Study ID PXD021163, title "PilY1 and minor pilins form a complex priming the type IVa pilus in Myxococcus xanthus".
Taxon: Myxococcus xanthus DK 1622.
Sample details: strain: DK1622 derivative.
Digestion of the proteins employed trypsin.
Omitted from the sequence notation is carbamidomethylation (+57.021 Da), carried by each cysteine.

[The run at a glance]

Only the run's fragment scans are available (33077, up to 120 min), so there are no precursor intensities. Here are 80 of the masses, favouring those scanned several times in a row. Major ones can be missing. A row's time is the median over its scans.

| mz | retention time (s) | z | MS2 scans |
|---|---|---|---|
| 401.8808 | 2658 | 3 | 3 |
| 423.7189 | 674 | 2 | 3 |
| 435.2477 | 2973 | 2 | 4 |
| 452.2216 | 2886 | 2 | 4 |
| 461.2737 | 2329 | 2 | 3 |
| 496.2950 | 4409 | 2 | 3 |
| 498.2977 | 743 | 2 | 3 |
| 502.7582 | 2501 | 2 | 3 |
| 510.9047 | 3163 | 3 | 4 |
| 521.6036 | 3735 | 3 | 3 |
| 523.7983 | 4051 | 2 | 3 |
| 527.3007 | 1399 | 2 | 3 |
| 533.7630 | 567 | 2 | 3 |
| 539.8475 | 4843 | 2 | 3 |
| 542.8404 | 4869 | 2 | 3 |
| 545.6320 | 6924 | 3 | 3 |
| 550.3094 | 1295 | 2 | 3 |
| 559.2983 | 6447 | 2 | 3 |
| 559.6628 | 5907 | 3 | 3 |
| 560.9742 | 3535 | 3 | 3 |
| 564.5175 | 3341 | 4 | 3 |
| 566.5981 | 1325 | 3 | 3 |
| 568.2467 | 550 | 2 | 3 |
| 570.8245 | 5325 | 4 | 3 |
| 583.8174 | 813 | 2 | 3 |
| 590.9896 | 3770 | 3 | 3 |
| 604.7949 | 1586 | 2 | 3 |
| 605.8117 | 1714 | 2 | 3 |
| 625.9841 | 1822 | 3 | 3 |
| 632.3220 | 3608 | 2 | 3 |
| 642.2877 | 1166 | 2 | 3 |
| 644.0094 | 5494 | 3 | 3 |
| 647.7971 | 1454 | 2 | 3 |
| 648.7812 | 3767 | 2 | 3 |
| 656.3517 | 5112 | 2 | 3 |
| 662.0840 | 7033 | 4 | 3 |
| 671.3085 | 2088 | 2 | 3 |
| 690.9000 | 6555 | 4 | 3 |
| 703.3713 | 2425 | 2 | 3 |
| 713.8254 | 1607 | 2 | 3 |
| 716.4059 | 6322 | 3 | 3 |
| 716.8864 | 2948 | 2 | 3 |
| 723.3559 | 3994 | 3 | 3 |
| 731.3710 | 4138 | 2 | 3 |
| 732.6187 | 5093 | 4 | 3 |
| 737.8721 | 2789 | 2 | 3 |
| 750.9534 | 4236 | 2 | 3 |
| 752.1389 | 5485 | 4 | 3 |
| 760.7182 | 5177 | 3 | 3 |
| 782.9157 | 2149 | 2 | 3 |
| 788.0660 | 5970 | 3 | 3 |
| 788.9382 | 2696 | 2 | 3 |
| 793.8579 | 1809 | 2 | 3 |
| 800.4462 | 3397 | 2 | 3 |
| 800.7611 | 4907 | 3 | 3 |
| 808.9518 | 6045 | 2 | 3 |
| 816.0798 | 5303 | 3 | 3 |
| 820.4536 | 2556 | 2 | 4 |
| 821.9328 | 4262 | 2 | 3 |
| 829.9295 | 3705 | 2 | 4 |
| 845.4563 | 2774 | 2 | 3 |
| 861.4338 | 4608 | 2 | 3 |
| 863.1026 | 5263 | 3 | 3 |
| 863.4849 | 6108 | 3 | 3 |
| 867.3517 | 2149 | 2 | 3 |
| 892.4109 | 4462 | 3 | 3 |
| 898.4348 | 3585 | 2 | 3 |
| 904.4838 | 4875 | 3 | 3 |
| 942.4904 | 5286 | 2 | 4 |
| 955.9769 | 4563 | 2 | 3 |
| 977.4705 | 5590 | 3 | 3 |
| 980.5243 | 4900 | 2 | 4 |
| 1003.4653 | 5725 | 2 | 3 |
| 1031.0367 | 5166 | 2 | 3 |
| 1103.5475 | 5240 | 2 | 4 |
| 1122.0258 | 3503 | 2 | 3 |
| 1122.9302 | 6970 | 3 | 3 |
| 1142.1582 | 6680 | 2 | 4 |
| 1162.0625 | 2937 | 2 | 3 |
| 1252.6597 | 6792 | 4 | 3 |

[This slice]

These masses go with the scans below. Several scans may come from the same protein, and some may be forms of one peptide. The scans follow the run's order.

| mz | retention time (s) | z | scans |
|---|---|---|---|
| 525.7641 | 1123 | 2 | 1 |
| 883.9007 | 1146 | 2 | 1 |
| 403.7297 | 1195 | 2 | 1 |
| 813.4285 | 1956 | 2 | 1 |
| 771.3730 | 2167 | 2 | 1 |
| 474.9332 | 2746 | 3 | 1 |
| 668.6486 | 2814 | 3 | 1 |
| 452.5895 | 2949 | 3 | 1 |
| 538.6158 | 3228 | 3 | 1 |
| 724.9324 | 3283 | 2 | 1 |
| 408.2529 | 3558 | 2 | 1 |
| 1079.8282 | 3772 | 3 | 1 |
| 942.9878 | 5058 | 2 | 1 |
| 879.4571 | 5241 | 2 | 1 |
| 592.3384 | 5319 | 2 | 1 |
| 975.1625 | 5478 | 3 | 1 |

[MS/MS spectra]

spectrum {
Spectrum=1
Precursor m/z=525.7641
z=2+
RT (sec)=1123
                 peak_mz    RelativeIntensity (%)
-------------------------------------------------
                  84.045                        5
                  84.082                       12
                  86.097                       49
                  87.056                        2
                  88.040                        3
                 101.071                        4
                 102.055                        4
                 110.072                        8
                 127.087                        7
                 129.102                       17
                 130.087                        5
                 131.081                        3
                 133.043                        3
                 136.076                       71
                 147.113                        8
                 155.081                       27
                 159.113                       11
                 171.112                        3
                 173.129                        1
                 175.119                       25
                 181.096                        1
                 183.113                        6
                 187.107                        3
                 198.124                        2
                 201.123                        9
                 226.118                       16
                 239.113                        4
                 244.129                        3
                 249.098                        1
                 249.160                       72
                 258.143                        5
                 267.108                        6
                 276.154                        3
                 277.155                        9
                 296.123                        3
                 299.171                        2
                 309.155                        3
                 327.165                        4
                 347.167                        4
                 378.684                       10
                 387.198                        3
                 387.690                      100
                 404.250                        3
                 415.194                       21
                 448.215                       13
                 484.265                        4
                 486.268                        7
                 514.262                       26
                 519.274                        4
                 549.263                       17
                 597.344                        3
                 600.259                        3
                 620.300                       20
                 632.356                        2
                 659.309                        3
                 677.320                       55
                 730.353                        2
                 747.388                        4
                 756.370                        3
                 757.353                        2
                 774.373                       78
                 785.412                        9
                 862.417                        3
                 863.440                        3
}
Ions assigned: [(387.690, "y8++"), (774.373, "y8"), (249.160, "a2"), (136.076, "immonium Y"), (677.320, "y7"), (86.097, "immonium L/I"), (155.081, "PG internal"), (175.119, "y1"), (620.300, "y6"), (549.263, "y5"), (226.118, "PGA internal"), (448.215, "y4"), (378.684, "y8-H2O++"), (277.155, "b2"), (127.087, "PG-CO internal"), (327.165, "PGAT internal"), (347.167, "y3"), (659.309, "y7-H2O"), (88.040, "immonium D"), (756.370, "y8-H2O"), (757.353, "y8-NH3")]
Best hit: YIPGATTGDR
Estimated probability: 99%
Source protein: von Willebrand factor type A domain protein (MXAN_0776, Q1DE81)

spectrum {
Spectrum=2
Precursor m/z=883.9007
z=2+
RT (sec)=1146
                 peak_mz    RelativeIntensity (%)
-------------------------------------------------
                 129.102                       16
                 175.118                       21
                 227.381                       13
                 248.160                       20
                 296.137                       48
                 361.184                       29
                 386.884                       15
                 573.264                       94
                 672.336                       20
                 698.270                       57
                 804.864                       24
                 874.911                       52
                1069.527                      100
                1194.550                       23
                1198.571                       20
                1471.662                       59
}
Ions assigned: [(1069.527, "y10"), (573.264, "y5"), (1471.662, "y14"), (698.270, "b7"), (874.911, "p-H2O++"), (296.137, "b3"), (361.184, "y3"), (804.864, "y15++"), (1194.550, "b12"), (175.118, "y1"), (1198.571, "y11"), (672.336, "y6")]
Best hit: TGHGSEEPTAQVPDADR
Estimated probability: 99%
Source protein: von Willebrand factor type A domain protein (MXAN_0776, Q1DE81)

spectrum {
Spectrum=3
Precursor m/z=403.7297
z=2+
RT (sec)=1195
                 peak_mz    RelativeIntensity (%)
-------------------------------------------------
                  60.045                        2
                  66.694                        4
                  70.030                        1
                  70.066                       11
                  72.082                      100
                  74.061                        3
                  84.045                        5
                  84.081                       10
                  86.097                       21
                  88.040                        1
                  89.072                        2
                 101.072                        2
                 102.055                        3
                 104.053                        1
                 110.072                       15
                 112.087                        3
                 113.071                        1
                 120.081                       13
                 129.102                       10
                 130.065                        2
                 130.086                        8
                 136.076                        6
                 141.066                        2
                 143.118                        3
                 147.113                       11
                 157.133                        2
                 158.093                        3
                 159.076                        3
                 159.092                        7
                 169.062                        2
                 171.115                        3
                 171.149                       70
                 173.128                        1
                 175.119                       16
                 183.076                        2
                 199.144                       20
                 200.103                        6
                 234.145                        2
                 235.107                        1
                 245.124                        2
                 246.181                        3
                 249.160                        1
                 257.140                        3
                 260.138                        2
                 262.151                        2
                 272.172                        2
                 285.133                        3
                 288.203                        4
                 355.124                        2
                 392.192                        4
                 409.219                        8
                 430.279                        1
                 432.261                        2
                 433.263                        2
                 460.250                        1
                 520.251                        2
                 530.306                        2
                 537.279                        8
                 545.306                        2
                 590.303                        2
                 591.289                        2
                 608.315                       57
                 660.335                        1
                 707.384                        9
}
Ions assigned: [(72.082, "immonium V"), (171.149, "a2"), (608.315, "y5"), (199.144, "b2"), (175.119, "y1"), (120.081, "immonium F"), (707.384, "y6"), (537.279, "y4"), (409.219, "y3"), (200.103, "AQ internal"), (84.045, "immonium Q-NH3"), (392.192, "y3-NH3"), (158.093, "y1-NH3"), (112.087, "immonium R-NH3"), (171.115, "VA internal"), (143.118, "VA-CO internal"), (591.289, "y5-NH3"), (101.072, "immonium Q"), (545.306, "b5"), (262.151, "y2"), (520.251, "y4-NH3"), (245.124, "y2-NH3"), (60.045, "immonium S"), (590.303, "y5-H2O"), (260.138, "y4-H2O++"), (235.107, "FS internal")]
Best hit: VVAQFSR
Estimated probability: 99%
Source protein: von Willebrand factor type A domain protein (MXAN_0776, Q1DE81)

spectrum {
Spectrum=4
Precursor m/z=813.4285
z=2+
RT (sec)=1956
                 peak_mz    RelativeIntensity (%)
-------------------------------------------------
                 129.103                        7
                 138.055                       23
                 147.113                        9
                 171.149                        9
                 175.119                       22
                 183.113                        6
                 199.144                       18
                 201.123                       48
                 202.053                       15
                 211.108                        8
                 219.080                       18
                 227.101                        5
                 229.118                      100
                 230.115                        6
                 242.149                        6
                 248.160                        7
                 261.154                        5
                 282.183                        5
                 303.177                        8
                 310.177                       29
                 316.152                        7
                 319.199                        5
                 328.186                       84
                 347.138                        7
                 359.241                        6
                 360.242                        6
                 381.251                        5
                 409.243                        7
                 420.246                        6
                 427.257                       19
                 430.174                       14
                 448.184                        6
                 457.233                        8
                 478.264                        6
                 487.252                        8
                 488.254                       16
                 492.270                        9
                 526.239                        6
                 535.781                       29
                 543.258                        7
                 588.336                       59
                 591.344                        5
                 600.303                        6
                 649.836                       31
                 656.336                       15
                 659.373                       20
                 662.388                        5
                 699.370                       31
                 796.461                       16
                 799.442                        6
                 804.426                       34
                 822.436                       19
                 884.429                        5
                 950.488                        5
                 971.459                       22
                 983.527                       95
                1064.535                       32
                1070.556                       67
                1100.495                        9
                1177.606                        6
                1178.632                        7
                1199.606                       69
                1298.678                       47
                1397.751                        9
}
Ions assigned: [(229.118, "b2"), (983.527, "y9"), (328.186, "b3"), (1199.606, "y11"), (1070.556, "y10"), (201.123, "a2"), (1298.678, "y12"), (804.426, "p-H2O++"), (699.370, "y13++"), (649.836, "y12++"), (310.177, "b3-H2O"), (535.781, "y10++"), (175.119, "y1"), (427.257, "b4"), (199.144, "VV internal"), (171.149, "VV-CO internal"), (1397.751, "y13"), (492.270, "y9++"), (211.108, "b2-H2O"), (316.152, "VES internal"), (409.243, "b4-H2O"), (478.264, "y4"), (799.442, "y7"), (600.303, "y11++"), (662.388, "y6"), (591.344, "y5")]
Best hit: EVVVESPSHAITTTR
Estimated probability: 99%
Source protein: von Willebrand factor type A domain protein (MXAN_0776, Q1DE81)
Probable co-eluting peptide: AM[Oxidation]QTINQYAPATATK [z=2] - y1 147.113, b2 219.080, y2 248.160, y3 319.199, b3 347.138, y4 420.246, b4 448.184, y6 588.336, y7 659.373, y8 822.436, y9 950.488, y10 1064.535

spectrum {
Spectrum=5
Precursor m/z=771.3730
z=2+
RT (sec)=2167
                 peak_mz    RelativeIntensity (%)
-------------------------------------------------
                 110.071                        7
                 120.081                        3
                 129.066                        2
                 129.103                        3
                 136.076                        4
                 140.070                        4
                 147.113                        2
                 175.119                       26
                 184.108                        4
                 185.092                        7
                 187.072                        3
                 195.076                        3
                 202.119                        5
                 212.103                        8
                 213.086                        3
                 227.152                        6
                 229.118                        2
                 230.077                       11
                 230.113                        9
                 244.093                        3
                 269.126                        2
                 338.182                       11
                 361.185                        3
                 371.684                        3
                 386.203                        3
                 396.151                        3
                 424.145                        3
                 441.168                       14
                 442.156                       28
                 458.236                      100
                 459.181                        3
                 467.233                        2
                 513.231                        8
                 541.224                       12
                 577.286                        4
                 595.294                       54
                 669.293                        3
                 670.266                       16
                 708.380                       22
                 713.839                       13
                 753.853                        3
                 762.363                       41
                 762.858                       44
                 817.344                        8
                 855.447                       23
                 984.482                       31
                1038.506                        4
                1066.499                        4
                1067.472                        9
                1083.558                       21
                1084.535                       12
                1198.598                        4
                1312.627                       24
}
Ions assigned: [(458.236, "y4"), (595.294, "y5"), (762.858, "p-NH3++"), (762.363, "p-H2O++"), (984.482, "y8"), (442.156, "b5-NH3"), (175.119, "y1"), (1312.627, "y12"), (855.447, "y7"), (708.380, "y6"), (1083.558, "y9"), (670.266, "b7-NH3"), (441.168, "b5-H2O"), (541.224, "b6-NH3"), (230.077, "GGD internal"), (230.113, "b2"), (1067.472, "b10-NH3"), (212.103, "b2-H2O"), (817.344, "b8-NH3"), (110.071, "immonium H"), (202.119, "a2"), (1066.499, "b10-H2O"), (577.286, "y5-H2O"), (459.181, "b5"), (361.185, "y3"), (120.081, "immonium F"), (213.086, "b2-NH3"), (187.072, "GE internal"), (229.118, "VE internal"), (269.126, "b3-H2O")]
Best hit: QTGGDVEFIHPGER
Estimated probability: 99%
Source protein: von Willebrand factor type A domain protein (MXAN_0776, Q1DE81)

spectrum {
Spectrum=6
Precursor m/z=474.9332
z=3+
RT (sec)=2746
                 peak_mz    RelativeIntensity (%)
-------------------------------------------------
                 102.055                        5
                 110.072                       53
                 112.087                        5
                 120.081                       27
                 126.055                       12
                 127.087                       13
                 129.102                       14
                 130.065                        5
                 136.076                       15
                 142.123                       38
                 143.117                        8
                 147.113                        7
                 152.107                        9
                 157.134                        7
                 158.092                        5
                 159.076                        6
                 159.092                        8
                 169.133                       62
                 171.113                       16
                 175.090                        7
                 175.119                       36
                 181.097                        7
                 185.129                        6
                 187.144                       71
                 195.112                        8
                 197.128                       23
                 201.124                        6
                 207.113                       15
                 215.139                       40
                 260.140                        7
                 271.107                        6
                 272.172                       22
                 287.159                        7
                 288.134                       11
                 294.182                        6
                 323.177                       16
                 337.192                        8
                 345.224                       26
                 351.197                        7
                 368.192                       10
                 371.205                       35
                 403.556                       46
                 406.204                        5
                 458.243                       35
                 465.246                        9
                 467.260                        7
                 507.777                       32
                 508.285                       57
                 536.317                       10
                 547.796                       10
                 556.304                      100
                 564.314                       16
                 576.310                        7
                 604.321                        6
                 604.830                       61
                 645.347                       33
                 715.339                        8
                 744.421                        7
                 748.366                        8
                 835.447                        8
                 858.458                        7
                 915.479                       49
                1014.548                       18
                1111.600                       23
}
Ions assigned: [(556.304, "y10++"), (187.144, "a2"), (604.830, "y11++"), (508.285, "y4"), (110.072, "immonium H"), (915.479, "y8"), (403.556, "y11+++"), (215.139, "b2"), (175.119, "y1"), (371.205, "y10+++"), (458.243, "y8++"), (645.347, "y5"), (507.777, "y9++"), (345.224, "y3"), (1111.600, "y10"), (197.128, "b2-H2O"), (1014.548, "y9"), (564.314, "PPVGNV internal"), (171.113, "GL internal"), (323.177, "y5++"), (136.076, "immonium Y"), (368.192, "PVGN internal"), (547.796, "y10-NH3++"), (465.246, "PPVGN internal"), (195.112, "PP internal"), (143.117, "GL-CO internal"), (744.421, "y6"), (467.260, "PVGNV internal"), (858.458, "y7"), (604.321, "PVGNVH internal"), (294.182, "b3-H2O"), (158.092, "y1-NH3"), (112.087, "immonium R-NH3")]
Best hit: ITPPVGNVHYGLR
Estimated probability: 99%
Source protein: von Willebrand factor type A domain protein (MXAN_0776, Q1DE81)

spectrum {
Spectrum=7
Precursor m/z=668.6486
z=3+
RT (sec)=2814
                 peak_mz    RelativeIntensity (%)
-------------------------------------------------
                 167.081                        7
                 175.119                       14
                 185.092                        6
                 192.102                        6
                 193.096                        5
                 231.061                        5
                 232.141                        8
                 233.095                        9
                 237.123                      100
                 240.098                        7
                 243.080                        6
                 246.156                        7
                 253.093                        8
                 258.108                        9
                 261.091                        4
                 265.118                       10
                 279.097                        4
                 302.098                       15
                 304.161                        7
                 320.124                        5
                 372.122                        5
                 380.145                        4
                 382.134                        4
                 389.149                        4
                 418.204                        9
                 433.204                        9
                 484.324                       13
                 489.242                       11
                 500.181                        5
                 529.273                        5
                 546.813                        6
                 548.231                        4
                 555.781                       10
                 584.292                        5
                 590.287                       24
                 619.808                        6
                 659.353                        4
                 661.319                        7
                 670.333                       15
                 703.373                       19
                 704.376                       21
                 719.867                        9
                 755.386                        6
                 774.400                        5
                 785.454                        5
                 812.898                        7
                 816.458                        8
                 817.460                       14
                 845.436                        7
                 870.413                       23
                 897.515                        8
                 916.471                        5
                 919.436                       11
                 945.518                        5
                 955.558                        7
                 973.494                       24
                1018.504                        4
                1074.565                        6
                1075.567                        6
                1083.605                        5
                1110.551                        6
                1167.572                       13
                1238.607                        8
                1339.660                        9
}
Ions assigned: [(237.123, "a2"), (973.494, "y9"), (870.413, "y17++"), (302.098, "DDA internal"), (670.333, "y13++"), (175.119, "y1"), (1167.572, "y11"), (265.118, "b2"), (555.781, "y10++"), (1339.660, "y13"), (719.867, "y14++"), (433.204, "y3"), (1238.607, "y12"), (812.898, "y16++"), (845.436, "y7"), (304.161, "y2"), (661.319, "y5"), (755.386, "y15++"), (1110.551, "y10"), (619.808, "y12++"), (584.292, "y11++"), (774.400, "y6"), (231.061, "DD internal"), (916.471, "y8"), (279.097, "YD internal"), (548.231, "y4"), (380.145, "b3")]
Best hit: TYDDAVTAGHGAALLDEER
Estimated probability: 99%
Source protein: von Willebrand factor type A domain protein (MXAN_0776, Q1DE81)
Probable co-eluting peptide: EMEQLLTAGEGR [z=2] - y2 232.141, b2 261.091, y4 418.204, y5 489.242, y6 590.287, y7 703.373, y8 816.458

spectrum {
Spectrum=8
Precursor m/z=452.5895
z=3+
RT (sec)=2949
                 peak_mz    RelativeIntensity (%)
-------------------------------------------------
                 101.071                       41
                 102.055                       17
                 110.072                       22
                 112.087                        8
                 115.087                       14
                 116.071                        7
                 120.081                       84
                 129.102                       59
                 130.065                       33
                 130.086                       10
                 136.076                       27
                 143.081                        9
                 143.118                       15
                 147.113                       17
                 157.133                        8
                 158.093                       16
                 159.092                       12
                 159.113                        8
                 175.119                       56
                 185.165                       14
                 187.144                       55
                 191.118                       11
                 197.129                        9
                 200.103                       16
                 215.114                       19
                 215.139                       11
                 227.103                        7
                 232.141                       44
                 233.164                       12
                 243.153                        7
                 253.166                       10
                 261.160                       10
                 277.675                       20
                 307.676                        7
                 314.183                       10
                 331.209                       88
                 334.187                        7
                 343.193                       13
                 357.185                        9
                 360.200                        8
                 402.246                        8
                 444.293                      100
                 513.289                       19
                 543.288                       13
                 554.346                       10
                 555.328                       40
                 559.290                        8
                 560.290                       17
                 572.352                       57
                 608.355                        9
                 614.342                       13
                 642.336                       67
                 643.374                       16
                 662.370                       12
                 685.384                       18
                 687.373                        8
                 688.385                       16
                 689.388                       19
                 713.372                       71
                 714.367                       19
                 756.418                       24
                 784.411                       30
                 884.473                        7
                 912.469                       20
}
Ions assigned: [(444.293, "y4"), (331.209, "y3"), (713.372, "b6"), (642.336, "b5"), (572.352, "y5"), (175.119, "y1"), (232.141, "y2"), (101.071, "immonium Q"), (555.328, "y5-NH3"), (784.411, "b7"), (756.418, "a7"), (912.469, "b8"), (513.289, "b4"), (215.114, "y2-NH3"), (102.055, "immonium E"), (200.103, "AQ internal"), (158.093, "y1-NH3"), (115.087, "AA-CO internal"), (614.342, "a5"), (159.092, "immonium W"), (253.166, "b2-NH3"), (314.183, "y3-NH3"), (143.081, "AA internal"), (112.087, "immonium R-NH3"), (884.473, "a8")]
Best hit: IRGWEAAQLVGR
Estimated probability: 99%
Source protein: von Willebrand factor type A domain protein (MXAN_0776, Q1DE81)

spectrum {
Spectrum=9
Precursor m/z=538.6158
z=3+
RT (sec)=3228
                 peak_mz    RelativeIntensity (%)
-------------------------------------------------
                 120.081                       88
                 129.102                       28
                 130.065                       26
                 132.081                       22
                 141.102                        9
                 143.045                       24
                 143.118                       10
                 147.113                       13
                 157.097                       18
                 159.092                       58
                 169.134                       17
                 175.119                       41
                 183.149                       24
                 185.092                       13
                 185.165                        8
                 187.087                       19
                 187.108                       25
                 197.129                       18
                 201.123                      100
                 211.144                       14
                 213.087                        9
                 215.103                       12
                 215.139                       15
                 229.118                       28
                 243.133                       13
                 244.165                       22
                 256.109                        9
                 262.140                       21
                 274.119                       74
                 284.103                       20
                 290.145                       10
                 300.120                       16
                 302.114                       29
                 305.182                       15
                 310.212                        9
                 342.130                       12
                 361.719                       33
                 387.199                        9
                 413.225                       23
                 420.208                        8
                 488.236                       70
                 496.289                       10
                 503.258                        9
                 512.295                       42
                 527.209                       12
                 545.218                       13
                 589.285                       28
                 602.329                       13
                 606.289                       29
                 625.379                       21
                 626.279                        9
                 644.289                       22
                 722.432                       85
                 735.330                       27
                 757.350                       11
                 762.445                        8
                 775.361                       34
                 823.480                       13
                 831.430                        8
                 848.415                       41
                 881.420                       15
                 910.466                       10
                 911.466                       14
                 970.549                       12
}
Ions assigned: [(120.081, "immonium F"), (722.432, "y6"), (512.295, "y4"), (175.119, "y1"), (361.719, "y6++"), (413.225, "y3"), (644.289, "b7"), (625.379, "y5"), (157.097, "a2"), (300.120, "b3"), (545.218, "b6"), (185.092, "b2"), (823.480, "y7"), (527.209, "b6-H2O"), (970.549, "y8"), (626.279, "b7-H2O"), (310.212, "PLV internal")]
Best hit: SPDSSAVFTPLVTHR
Estimated probability: 99%
Source protein: von Willebrand factor type A domain protein (MXAN_0776, Q1DE81)
Probable co-eluting peptide: DIIEWDTGK [z=2] - y1 147.113, b2 229.118, y3 305.182, y4 420.208, y5 606.289, y6 735.330, y7 848.415

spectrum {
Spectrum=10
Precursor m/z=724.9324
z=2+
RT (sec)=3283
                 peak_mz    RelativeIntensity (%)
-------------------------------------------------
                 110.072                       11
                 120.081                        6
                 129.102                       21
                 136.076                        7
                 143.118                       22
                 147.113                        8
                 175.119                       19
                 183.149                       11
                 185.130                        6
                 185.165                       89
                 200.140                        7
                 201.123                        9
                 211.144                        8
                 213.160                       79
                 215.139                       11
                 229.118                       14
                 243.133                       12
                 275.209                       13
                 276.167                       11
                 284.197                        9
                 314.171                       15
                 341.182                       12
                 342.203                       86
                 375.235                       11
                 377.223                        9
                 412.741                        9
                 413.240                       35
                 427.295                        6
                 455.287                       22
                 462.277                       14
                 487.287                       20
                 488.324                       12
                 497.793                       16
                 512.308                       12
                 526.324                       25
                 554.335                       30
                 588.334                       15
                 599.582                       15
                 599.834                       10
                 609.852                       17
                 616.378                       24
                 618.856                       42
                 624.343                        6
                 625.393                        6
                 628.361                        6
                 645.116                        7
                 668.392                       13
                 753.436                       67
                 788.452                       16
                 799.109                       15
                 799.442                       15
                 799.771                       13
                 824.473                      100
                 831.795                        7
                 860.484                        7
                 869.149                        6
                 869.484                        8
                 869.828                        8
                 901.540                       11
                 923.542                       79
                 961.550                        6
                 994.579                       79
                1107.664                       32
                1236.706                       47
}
Ions assigned: [(824.473, "y7"), (185.165, "a2"), (342.203, "b3"), (213.160, "b2"), (923.542, "y8"), (994.579, "y9"), (753.436, "y6"), (1236.706, "y11"), (618.856, "y11++"), (413.240, "VELA internal"), (1107.664, "y10"), (554.335, "y10++"), (526.324, "b5"), (616.378, "y5"), (455.287, "b4"), (175.119, "y1"), (609.852, "y11-H2O++"), (497.793, "y9++"), (314.171, "ELA internal"), (462.277, "y8++"), (229.118, "VE internal"), (668.392, "y12++"), (488.324, "y4"), (243.133, "EL internal"), (276.167, "y2"), (215.139, "EL-CO internal"), (375.235, "y3"), (110.072, "immonium H"), (201.123, "VT internal"), (412.741, "y7++"), (284.197, "LAV internal"), (377.223, "y6++"), (185.130, "LA internal"), (625.393, "b6"), (427.295, "a4"), (961.550, "b9")]
Best hit: IVELAVAHQIVTR
Estimated probability: 99%
Source protein: von Willebrand factor type A domain protein (MXAN_0776, Q1DE81)

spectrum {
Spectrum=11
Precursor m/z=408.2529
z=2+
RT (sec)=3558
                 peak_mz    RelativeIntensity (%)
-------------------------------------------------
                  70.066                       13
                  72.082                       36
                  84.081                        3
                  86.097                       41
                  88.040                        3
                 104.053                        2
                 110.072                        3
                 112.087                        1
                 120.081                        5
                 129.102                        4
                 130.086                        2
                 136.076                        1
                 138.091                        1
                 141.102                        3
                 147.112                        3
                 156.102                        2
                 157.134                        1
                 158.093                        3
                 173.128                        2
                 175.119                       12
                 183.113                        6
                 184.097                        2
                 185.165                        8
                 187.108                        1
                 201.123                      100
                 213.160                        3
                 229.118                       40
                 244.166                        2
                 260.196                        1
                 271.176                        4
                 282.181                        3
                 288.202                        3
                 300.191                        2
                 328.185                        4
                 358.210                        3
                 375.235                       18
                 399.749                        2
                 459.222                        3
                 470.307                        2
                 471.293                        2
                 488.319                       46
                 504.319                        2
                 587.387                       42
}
Ions assigned: [(201.123, "a2"), (488.319, "y4"), (587.387, "y5"), (86.097, "immonium L/I"), (229.118, "b2"), (72.082, "immonium V"), (375.235, "y3"), (175.119, "y1"), (185.165, "LV-CO internal"), (271.176, "y2-NH3"), (328.185, "b3"), (213.160, "LV internal"), (88.040, "a1"), (288.202, "y2"), (358.210, "y3-NH3"), (158.093, "y1-NH3"), (471.293, "y4-NH3"), (470.307, "y4-H2O"), (300.191, "a3"), (112.087, "immonium R-NH3")]
Best hit: DLVLSLR
Estimated probability: 99%
Source protein: von Willebrand factor type A domain protein (MXAN_0776, Q1DE81)

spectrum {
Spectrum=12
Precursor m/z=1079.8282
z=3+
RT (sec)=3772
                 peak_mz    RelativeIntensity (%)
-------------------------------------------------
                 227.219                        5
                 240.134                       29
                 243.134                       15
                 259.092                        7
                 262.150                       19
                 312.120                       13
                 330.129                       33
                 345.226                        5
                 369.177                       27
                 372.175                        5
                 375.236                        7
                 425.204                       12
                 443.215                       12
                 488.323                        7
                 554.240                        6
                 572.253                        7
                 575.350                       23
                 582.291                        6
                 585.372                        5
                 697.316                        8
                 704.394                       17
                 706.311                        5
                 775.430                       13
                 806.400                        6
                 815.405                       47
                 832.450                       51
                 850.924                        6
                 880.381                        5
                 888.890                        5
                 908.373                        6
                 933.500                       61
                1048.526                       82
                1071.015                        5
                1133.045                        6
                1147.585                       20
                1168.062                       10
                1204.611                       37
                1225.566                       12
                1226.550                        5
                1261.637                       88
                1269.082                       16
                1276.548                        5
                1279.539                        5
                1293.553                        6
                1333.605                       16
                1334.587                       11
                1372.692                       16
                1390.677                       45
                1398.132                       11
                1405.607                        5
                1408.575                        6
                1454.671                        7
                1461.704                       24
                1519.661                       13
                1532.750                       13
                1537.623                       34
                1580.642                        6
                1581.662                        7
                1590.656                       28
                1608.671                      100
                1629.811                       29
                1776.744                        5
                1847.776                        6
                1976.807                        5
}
Ions assigned: [(1608.671, "b14"), (1261.637, "y13"), (1048.526, "y10"), (933.500, "y9"), (832.450, "y8"), (815.405, "y17++"), (1390.677, "y14"), (1204.611, "y12"), (1537.623, "b13"), (330.129, "b3"), (1629.811, "y17"), (240.134, "APA internal"), (1590.656, "b14-H2O"), (369.177, "EAPA internal"), (1461.704, "y15"), (575.350, "y5"), (1147.585, "y11"), (262.150, "y2"), (704.394, "y6"), (1269.082, "y25++"), (1333.605, "y26++"), (243.134, "EL internal"), (775.430, "y7"), (1532.750, "y16"), (312.120, "b3-H2O"), (425.204, "b4-H2O"), (443.215, "b4"), (1225.566, "y24++"), (1398.132, "y27++"), (1168.062, "y23++"), (572.253, "b5"), (1454.671, "y28++"), (259.092, "EE internal"), (488.323, "y4"), (375.236, "y3"), (850.924, "y18++"), (1408.575, "b12"), (806.400, "y17-H2O++"), (1293.553, "b11"), (1847.776, "b17"), (554.240, "b5-H2O"), (372.175, "ELE internal"), (1976.807, "b18"), (1776.744, "b16"), (880.381, "b16-NH3++"), (888.890, "b16++"), (1276.548, "b11-NH3")]
Best hit: EAELEESDAYRDEAPAAEGGVDTGAESLLSR
Estimated probability: 99%
Source protein: von Willebrand factor type A domain protein (MXAN_0776, Q1DE81)

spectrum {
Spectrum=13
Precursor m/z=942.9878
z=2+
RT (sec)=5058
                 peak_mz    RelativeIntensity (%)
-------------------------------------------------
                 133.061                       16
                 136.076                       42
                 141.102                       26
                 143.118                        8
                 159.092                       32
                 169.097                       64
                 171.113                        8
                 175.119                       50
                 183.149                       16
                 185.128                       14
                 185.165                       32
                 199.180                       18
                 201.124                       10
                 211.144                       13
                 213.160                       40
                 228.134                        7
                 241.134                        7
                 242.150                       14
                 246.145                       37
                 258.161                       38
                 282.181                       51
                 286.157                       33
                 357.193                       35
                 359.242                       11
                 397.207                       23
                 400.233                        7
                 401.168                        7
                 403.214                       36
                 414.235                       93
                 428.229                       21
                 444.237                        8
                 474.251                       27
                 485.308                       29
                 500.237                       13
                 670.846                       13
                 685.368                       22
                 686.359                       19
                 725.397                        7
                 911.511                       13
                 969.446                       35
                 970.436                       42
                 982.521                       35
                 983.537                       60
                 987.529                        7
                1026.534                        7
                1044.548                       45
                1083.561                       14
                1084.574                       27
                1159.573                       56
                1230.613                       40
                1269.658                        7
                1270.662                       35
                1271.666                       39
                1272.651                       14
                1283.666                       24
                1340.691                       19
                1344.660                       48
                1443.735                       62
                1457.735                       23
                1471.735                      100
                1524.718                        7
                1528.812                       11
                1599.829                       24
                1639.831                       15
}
Ions assigned: [(1159.573, "y11"), (282.181, "LAP internal"), (175.119, "y1"), (1344.660, "y13"), (1044.548, "y10"), (1230.613, "y12"), (258.161, "a2"), (403.214, "y3"), (357.193, "b3"), (286.157, "b2"), (159.092, "immonium W"), (474.251, "y4"), (1599.829, "y16"), (1457.735, "y14"), (428.229, "b4"), (242.150, "VAA internal"), (400.233, "a4"), (987.529, "y9"), (1026.534, "y10-H2O")]
Best hit: WVAALNADGGTELLAPMR
Estimated probability: 99%
Source protein: von Willebrand factor type A domain protein (MXAN_0776, Q1DE81)

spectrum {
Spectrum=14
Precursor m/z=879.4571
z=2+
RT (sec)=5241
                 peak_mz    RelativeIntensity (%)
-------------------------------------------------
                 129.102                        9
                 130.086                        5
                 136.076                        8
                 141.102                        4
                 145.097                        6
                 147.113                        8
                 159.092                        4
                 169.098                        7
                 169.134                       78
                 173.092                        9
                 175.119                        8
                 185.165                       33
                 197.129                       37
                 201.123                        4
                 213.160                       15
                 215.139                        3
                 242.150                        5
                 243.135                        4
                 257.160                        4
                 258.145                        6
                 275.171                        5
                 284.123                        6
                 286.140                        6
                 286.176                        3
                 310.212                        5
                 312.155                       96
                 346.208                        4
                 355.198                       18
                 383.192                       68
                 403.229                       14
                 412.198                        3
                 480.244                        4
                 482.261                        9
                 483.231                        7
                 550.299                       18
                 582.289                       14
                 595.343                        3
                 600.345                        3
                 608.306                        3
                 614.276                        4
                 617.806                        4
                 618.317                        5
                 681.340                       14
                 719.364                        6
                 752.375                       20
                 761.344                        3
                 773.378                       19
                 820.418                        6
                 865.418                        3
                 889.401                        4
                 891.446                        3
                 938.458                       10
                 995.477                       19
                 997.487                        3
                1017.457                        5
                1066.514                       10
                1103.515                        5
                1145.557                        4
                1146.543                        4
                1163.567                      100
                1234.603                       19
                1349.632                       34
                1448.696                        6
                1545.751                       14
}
Ions assigned: [(1163.567, "y11"), (312.155, "PVD internal"), (169.134, "PV-CO internal"), (383.192, "PVDA internal"), (197.129, "PV internal"), (1349.632, "y13"), (185.165, "a2"), (752.375, "y7"), (1234.603, "y12"), (995.477, "y9"), (773.378, "y15++"), (550.299, "y5"), (213.160, "b2"), (403.229, "y4"), (681.340, "y6"), (1545.751, "y15"), (582.289, "y11++"), (1066.514, "y10"), (938.458, "y8"), (129.102, "y1-H2O"), (147.113, "y1"), (169.098, "AP internal"), (1448.696, "y14"), (258.145, "y2-NH3"), (286.140, "VDA internal"), (284.123, "DAP internal"), (310.212, "b3"), (275.171, "y2"), (130.086, "y1-NH3"), (480.244, "PVDAP internal"), (159.092, "immonium W"), (617.806, "y12++"), (141.102, "AP-CO internal"), (1146.543, "y11-NH3"), (346.208, "y3"), (614.276, "PAGWAM internal"), (257.160, "y2-H2O"), (412.198, "PAGW internal"), (595.343, "b6")]
Best hit: VIPVDAPAGWAMFGAQK
Estimated probability: 99%
Source protein: von Willebrand factor type A domain protein (MXAN_0776, Q1DE81)

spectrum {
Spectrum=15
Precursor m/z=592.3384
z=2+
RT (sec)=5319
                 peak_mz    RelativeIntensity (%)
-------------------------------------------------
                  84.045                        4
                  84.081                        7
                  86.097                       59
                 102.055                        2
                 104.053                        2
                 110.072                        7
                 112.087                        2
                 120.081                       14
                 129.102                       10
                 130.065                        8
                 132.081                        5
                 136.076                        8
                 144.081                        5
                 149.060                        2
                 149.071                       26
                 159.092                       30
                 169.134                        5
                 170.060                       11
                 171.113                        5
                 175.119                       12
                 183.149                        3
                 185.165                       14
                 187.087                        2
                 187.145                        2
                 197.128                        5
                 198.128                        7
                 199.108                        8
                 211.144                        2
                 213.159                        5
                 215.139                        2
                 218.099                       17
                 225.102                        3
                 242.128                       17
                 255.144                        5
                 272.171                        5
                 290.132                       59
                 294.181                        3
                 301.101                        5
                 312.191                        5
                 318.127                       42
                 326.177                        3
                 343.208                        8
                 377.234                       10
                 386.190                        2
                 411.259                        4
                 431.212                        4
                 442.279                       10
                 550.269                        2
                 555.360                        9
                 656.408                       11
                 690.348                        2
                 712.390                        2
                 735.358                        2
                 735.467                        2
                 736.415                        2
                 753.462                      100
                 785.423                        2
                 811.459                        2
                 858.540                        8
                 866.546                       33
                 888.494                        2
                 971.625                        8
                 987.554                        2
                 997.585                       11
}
Ions assigned: [(753.462, "y7"), (290.132, "a2"), (86.097, "immonium L/I"), (318.127, "b2"), (866.546, "y8"), (159.092, "immonium W"), (185.165, "LV-CO internal"), (175.119, "y1"), (997.585, "y9"), (656.408, "y6"), (377.234, "y7++"), (442.279, "y4"), (555.360, "y5"), (343.208, "y3"), (199.108, "PT internal"), (213.159, "LV internal"), (312.191, "LPT internal"), (272.171, "y2"), (171.113, "VA internal"), (255.144, "y2-NH3"), (197.128, "TL-H2O internal"), (411.259, "PTLV internal"), (431.212, "b3"), (183.149, "LP-CO internal"), (294.181, "LPT-H2O internal"), (112.087, "immonium R-NH3"), (211.144, "LP internal"), (187.145, "TL-CO internal"), (215.139, "TL internal"), (104.053, "immonium M")]
Best hit: WMLPTLVAPR
Estimated probability: 99%
Source protein: von Willebrand factor type A domain protein (MXAN_0776, Q1DE81)

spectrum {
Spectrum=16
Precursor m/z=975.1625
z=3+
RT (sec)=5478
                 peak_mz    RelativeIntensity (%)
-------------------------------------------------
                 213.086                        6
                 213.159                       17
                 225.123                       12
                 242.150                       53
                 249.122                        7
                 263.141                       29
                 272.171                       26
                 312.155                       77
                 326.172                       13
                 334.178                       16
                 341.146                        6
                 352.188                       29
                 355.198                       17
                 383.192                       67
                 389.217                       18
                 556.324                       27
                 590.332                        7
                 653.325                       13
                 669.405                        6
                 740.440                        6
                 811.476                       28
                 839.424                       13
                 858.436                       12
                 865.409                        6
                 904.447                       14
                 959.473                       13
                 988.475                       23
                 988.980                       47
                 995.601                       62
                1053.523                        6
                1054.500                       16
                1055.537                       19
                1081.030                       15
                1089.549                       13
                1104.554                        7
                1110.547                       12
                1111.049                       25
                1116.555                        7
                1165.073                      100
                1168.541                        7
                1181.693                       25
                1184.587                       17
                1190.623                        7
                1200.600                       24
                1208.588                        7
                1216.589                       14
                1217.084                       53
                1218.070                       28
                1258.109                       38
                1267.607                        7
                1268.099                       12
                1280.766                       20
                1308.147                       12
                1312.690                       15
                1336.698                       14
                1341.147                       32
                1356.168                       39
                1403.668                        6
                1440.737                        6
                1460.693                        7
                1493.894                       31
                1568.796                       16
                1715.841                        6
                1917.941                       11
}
Against scan 14, this peptide measures about 1165.57 Da heavier. The peaks in common include scan 14's b2. Shifted by that mass: that scan's y1 to 1312.690 (y13 here), y2 to 1440.737 (y14 here), y4 to 1568.796 (y16 here), y5 to 1715.841 (y17 here), y7 to 1917.941 (y19 here).
Ions assigned: [(1165.073, "y23++"), (312.155, "PVD internal"), (383.192, "PVDA internal"), (242.150, "ALG internal"), (1356.168, "y27++"), (1258.109, "y25++"), (811.476, "y9"), (556.324, "y6"), (272.171, "y2"), (1200.600, "y24++"), (1055.537, "y11"), (213.159, "b2"), (1184.587, "y12"), (1568.796, "y16"), (1081.030, "y21++"), (1312.690, "y13"), (904.447, "y27+++"), (959.473, "y19++"), (1268.099, "b26-H2O++"), (858.436, "y17++"), (1917.941, "y19"), (1190.623, "b12-H2O"), (1116.555, "y22++"), (669.405, "y7"), (1440.737, "y14"), (1715.841, "y17"), (740.440, "y8")]
Best hit: VIPVDAPAGWAMFGAQKEEDAALGGAVPR
Estimated probability: 99%
Source protein: von Willebrand factor type A domain protein (MXAN_0776, Q1DE81)

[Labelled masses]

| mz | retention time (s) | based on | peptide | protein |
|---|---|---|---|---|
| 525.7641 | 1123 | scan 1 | YIPGATTGDR | von Willebrand factor type A domain protein (Q1DE81) |
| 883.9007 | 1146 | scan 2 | TGHGSEEPTAQVPDADR | von Willebrand factor type A domain protein (Q1DE81) |
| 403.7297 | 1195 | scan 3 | VVAQFSR | von Willebrand factor type A domain protein (Q1DE81) |
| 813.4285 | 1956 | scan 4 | EVVVESPSHAITTTR | von Willebrand factor type A domain protein (Q1DE81) |
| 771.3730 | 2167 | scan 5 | QTGGDVEFIHPGER | von Willebrand factor type A domain protein (Q1DE81) |
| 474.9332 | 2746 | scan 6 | ITPPVGNVHYGLR | von Willebrand factor type A domain protein (Q1DE81) |
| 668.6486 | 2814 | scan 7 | TYDDAVTAGHGAALLDEER | von Willebrand factor type A domain protein (Q1DE81) |
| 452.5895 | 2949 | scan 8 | IRGWEAAQLVGR | von Willebrand factor type A domain protein (Q1DE81) |
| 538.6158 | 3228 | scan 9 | SPDSSAVFTPLVTHR | von Willebrand factor type A domain protein (Q1DE81) |
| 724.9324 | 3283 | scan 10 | IVELAVAHQIVTR | von Willebrand factor type A domain protein (Q1DE81) |
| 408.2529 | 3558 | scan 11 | DLVLSLR | von Willebrand factor type A domain protein (Q1DE81) |
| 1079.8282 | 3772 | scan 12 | EAELEESDAYRDEAPAAEGGVDTGAESLLSR | von Willebrand factor type A domain protein (Q1DE81) |
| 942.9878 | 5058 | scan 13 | WVAALNADGGTELLAPMR | von Willebrand factor type A domain protein (Q1DE81) |
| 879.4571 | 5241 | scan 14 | VIPVDAPAGWAMFGAQK | von Willebrand factor type A domain protein (Q1DE81) |
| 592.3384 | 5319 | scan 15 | WMLPTLVAPR | von Willebrand factor type A domain protein (Q1DE81) |
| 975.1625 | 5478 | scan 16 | VIPVDAPAGWAMFGAQKEEDAALGGAVPR | von Willebrand factor type A domain protein (Q1DE81) |

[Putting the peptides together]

- Scans 1, 2, 3, 4, 5, 6, 7, 8, 9, 10, 11, 12, 13, 14, 15 and 16: 16 peptides of von Willebrand factor type A domain protein (MXAN_0776, Q1DE81). These scans cover residues 87-105, 141-190, 200-214, 234-255, 349-366, 424-437, 442-448, 534-545, 554-566, 590-618 and 713-743 of its 860 residues.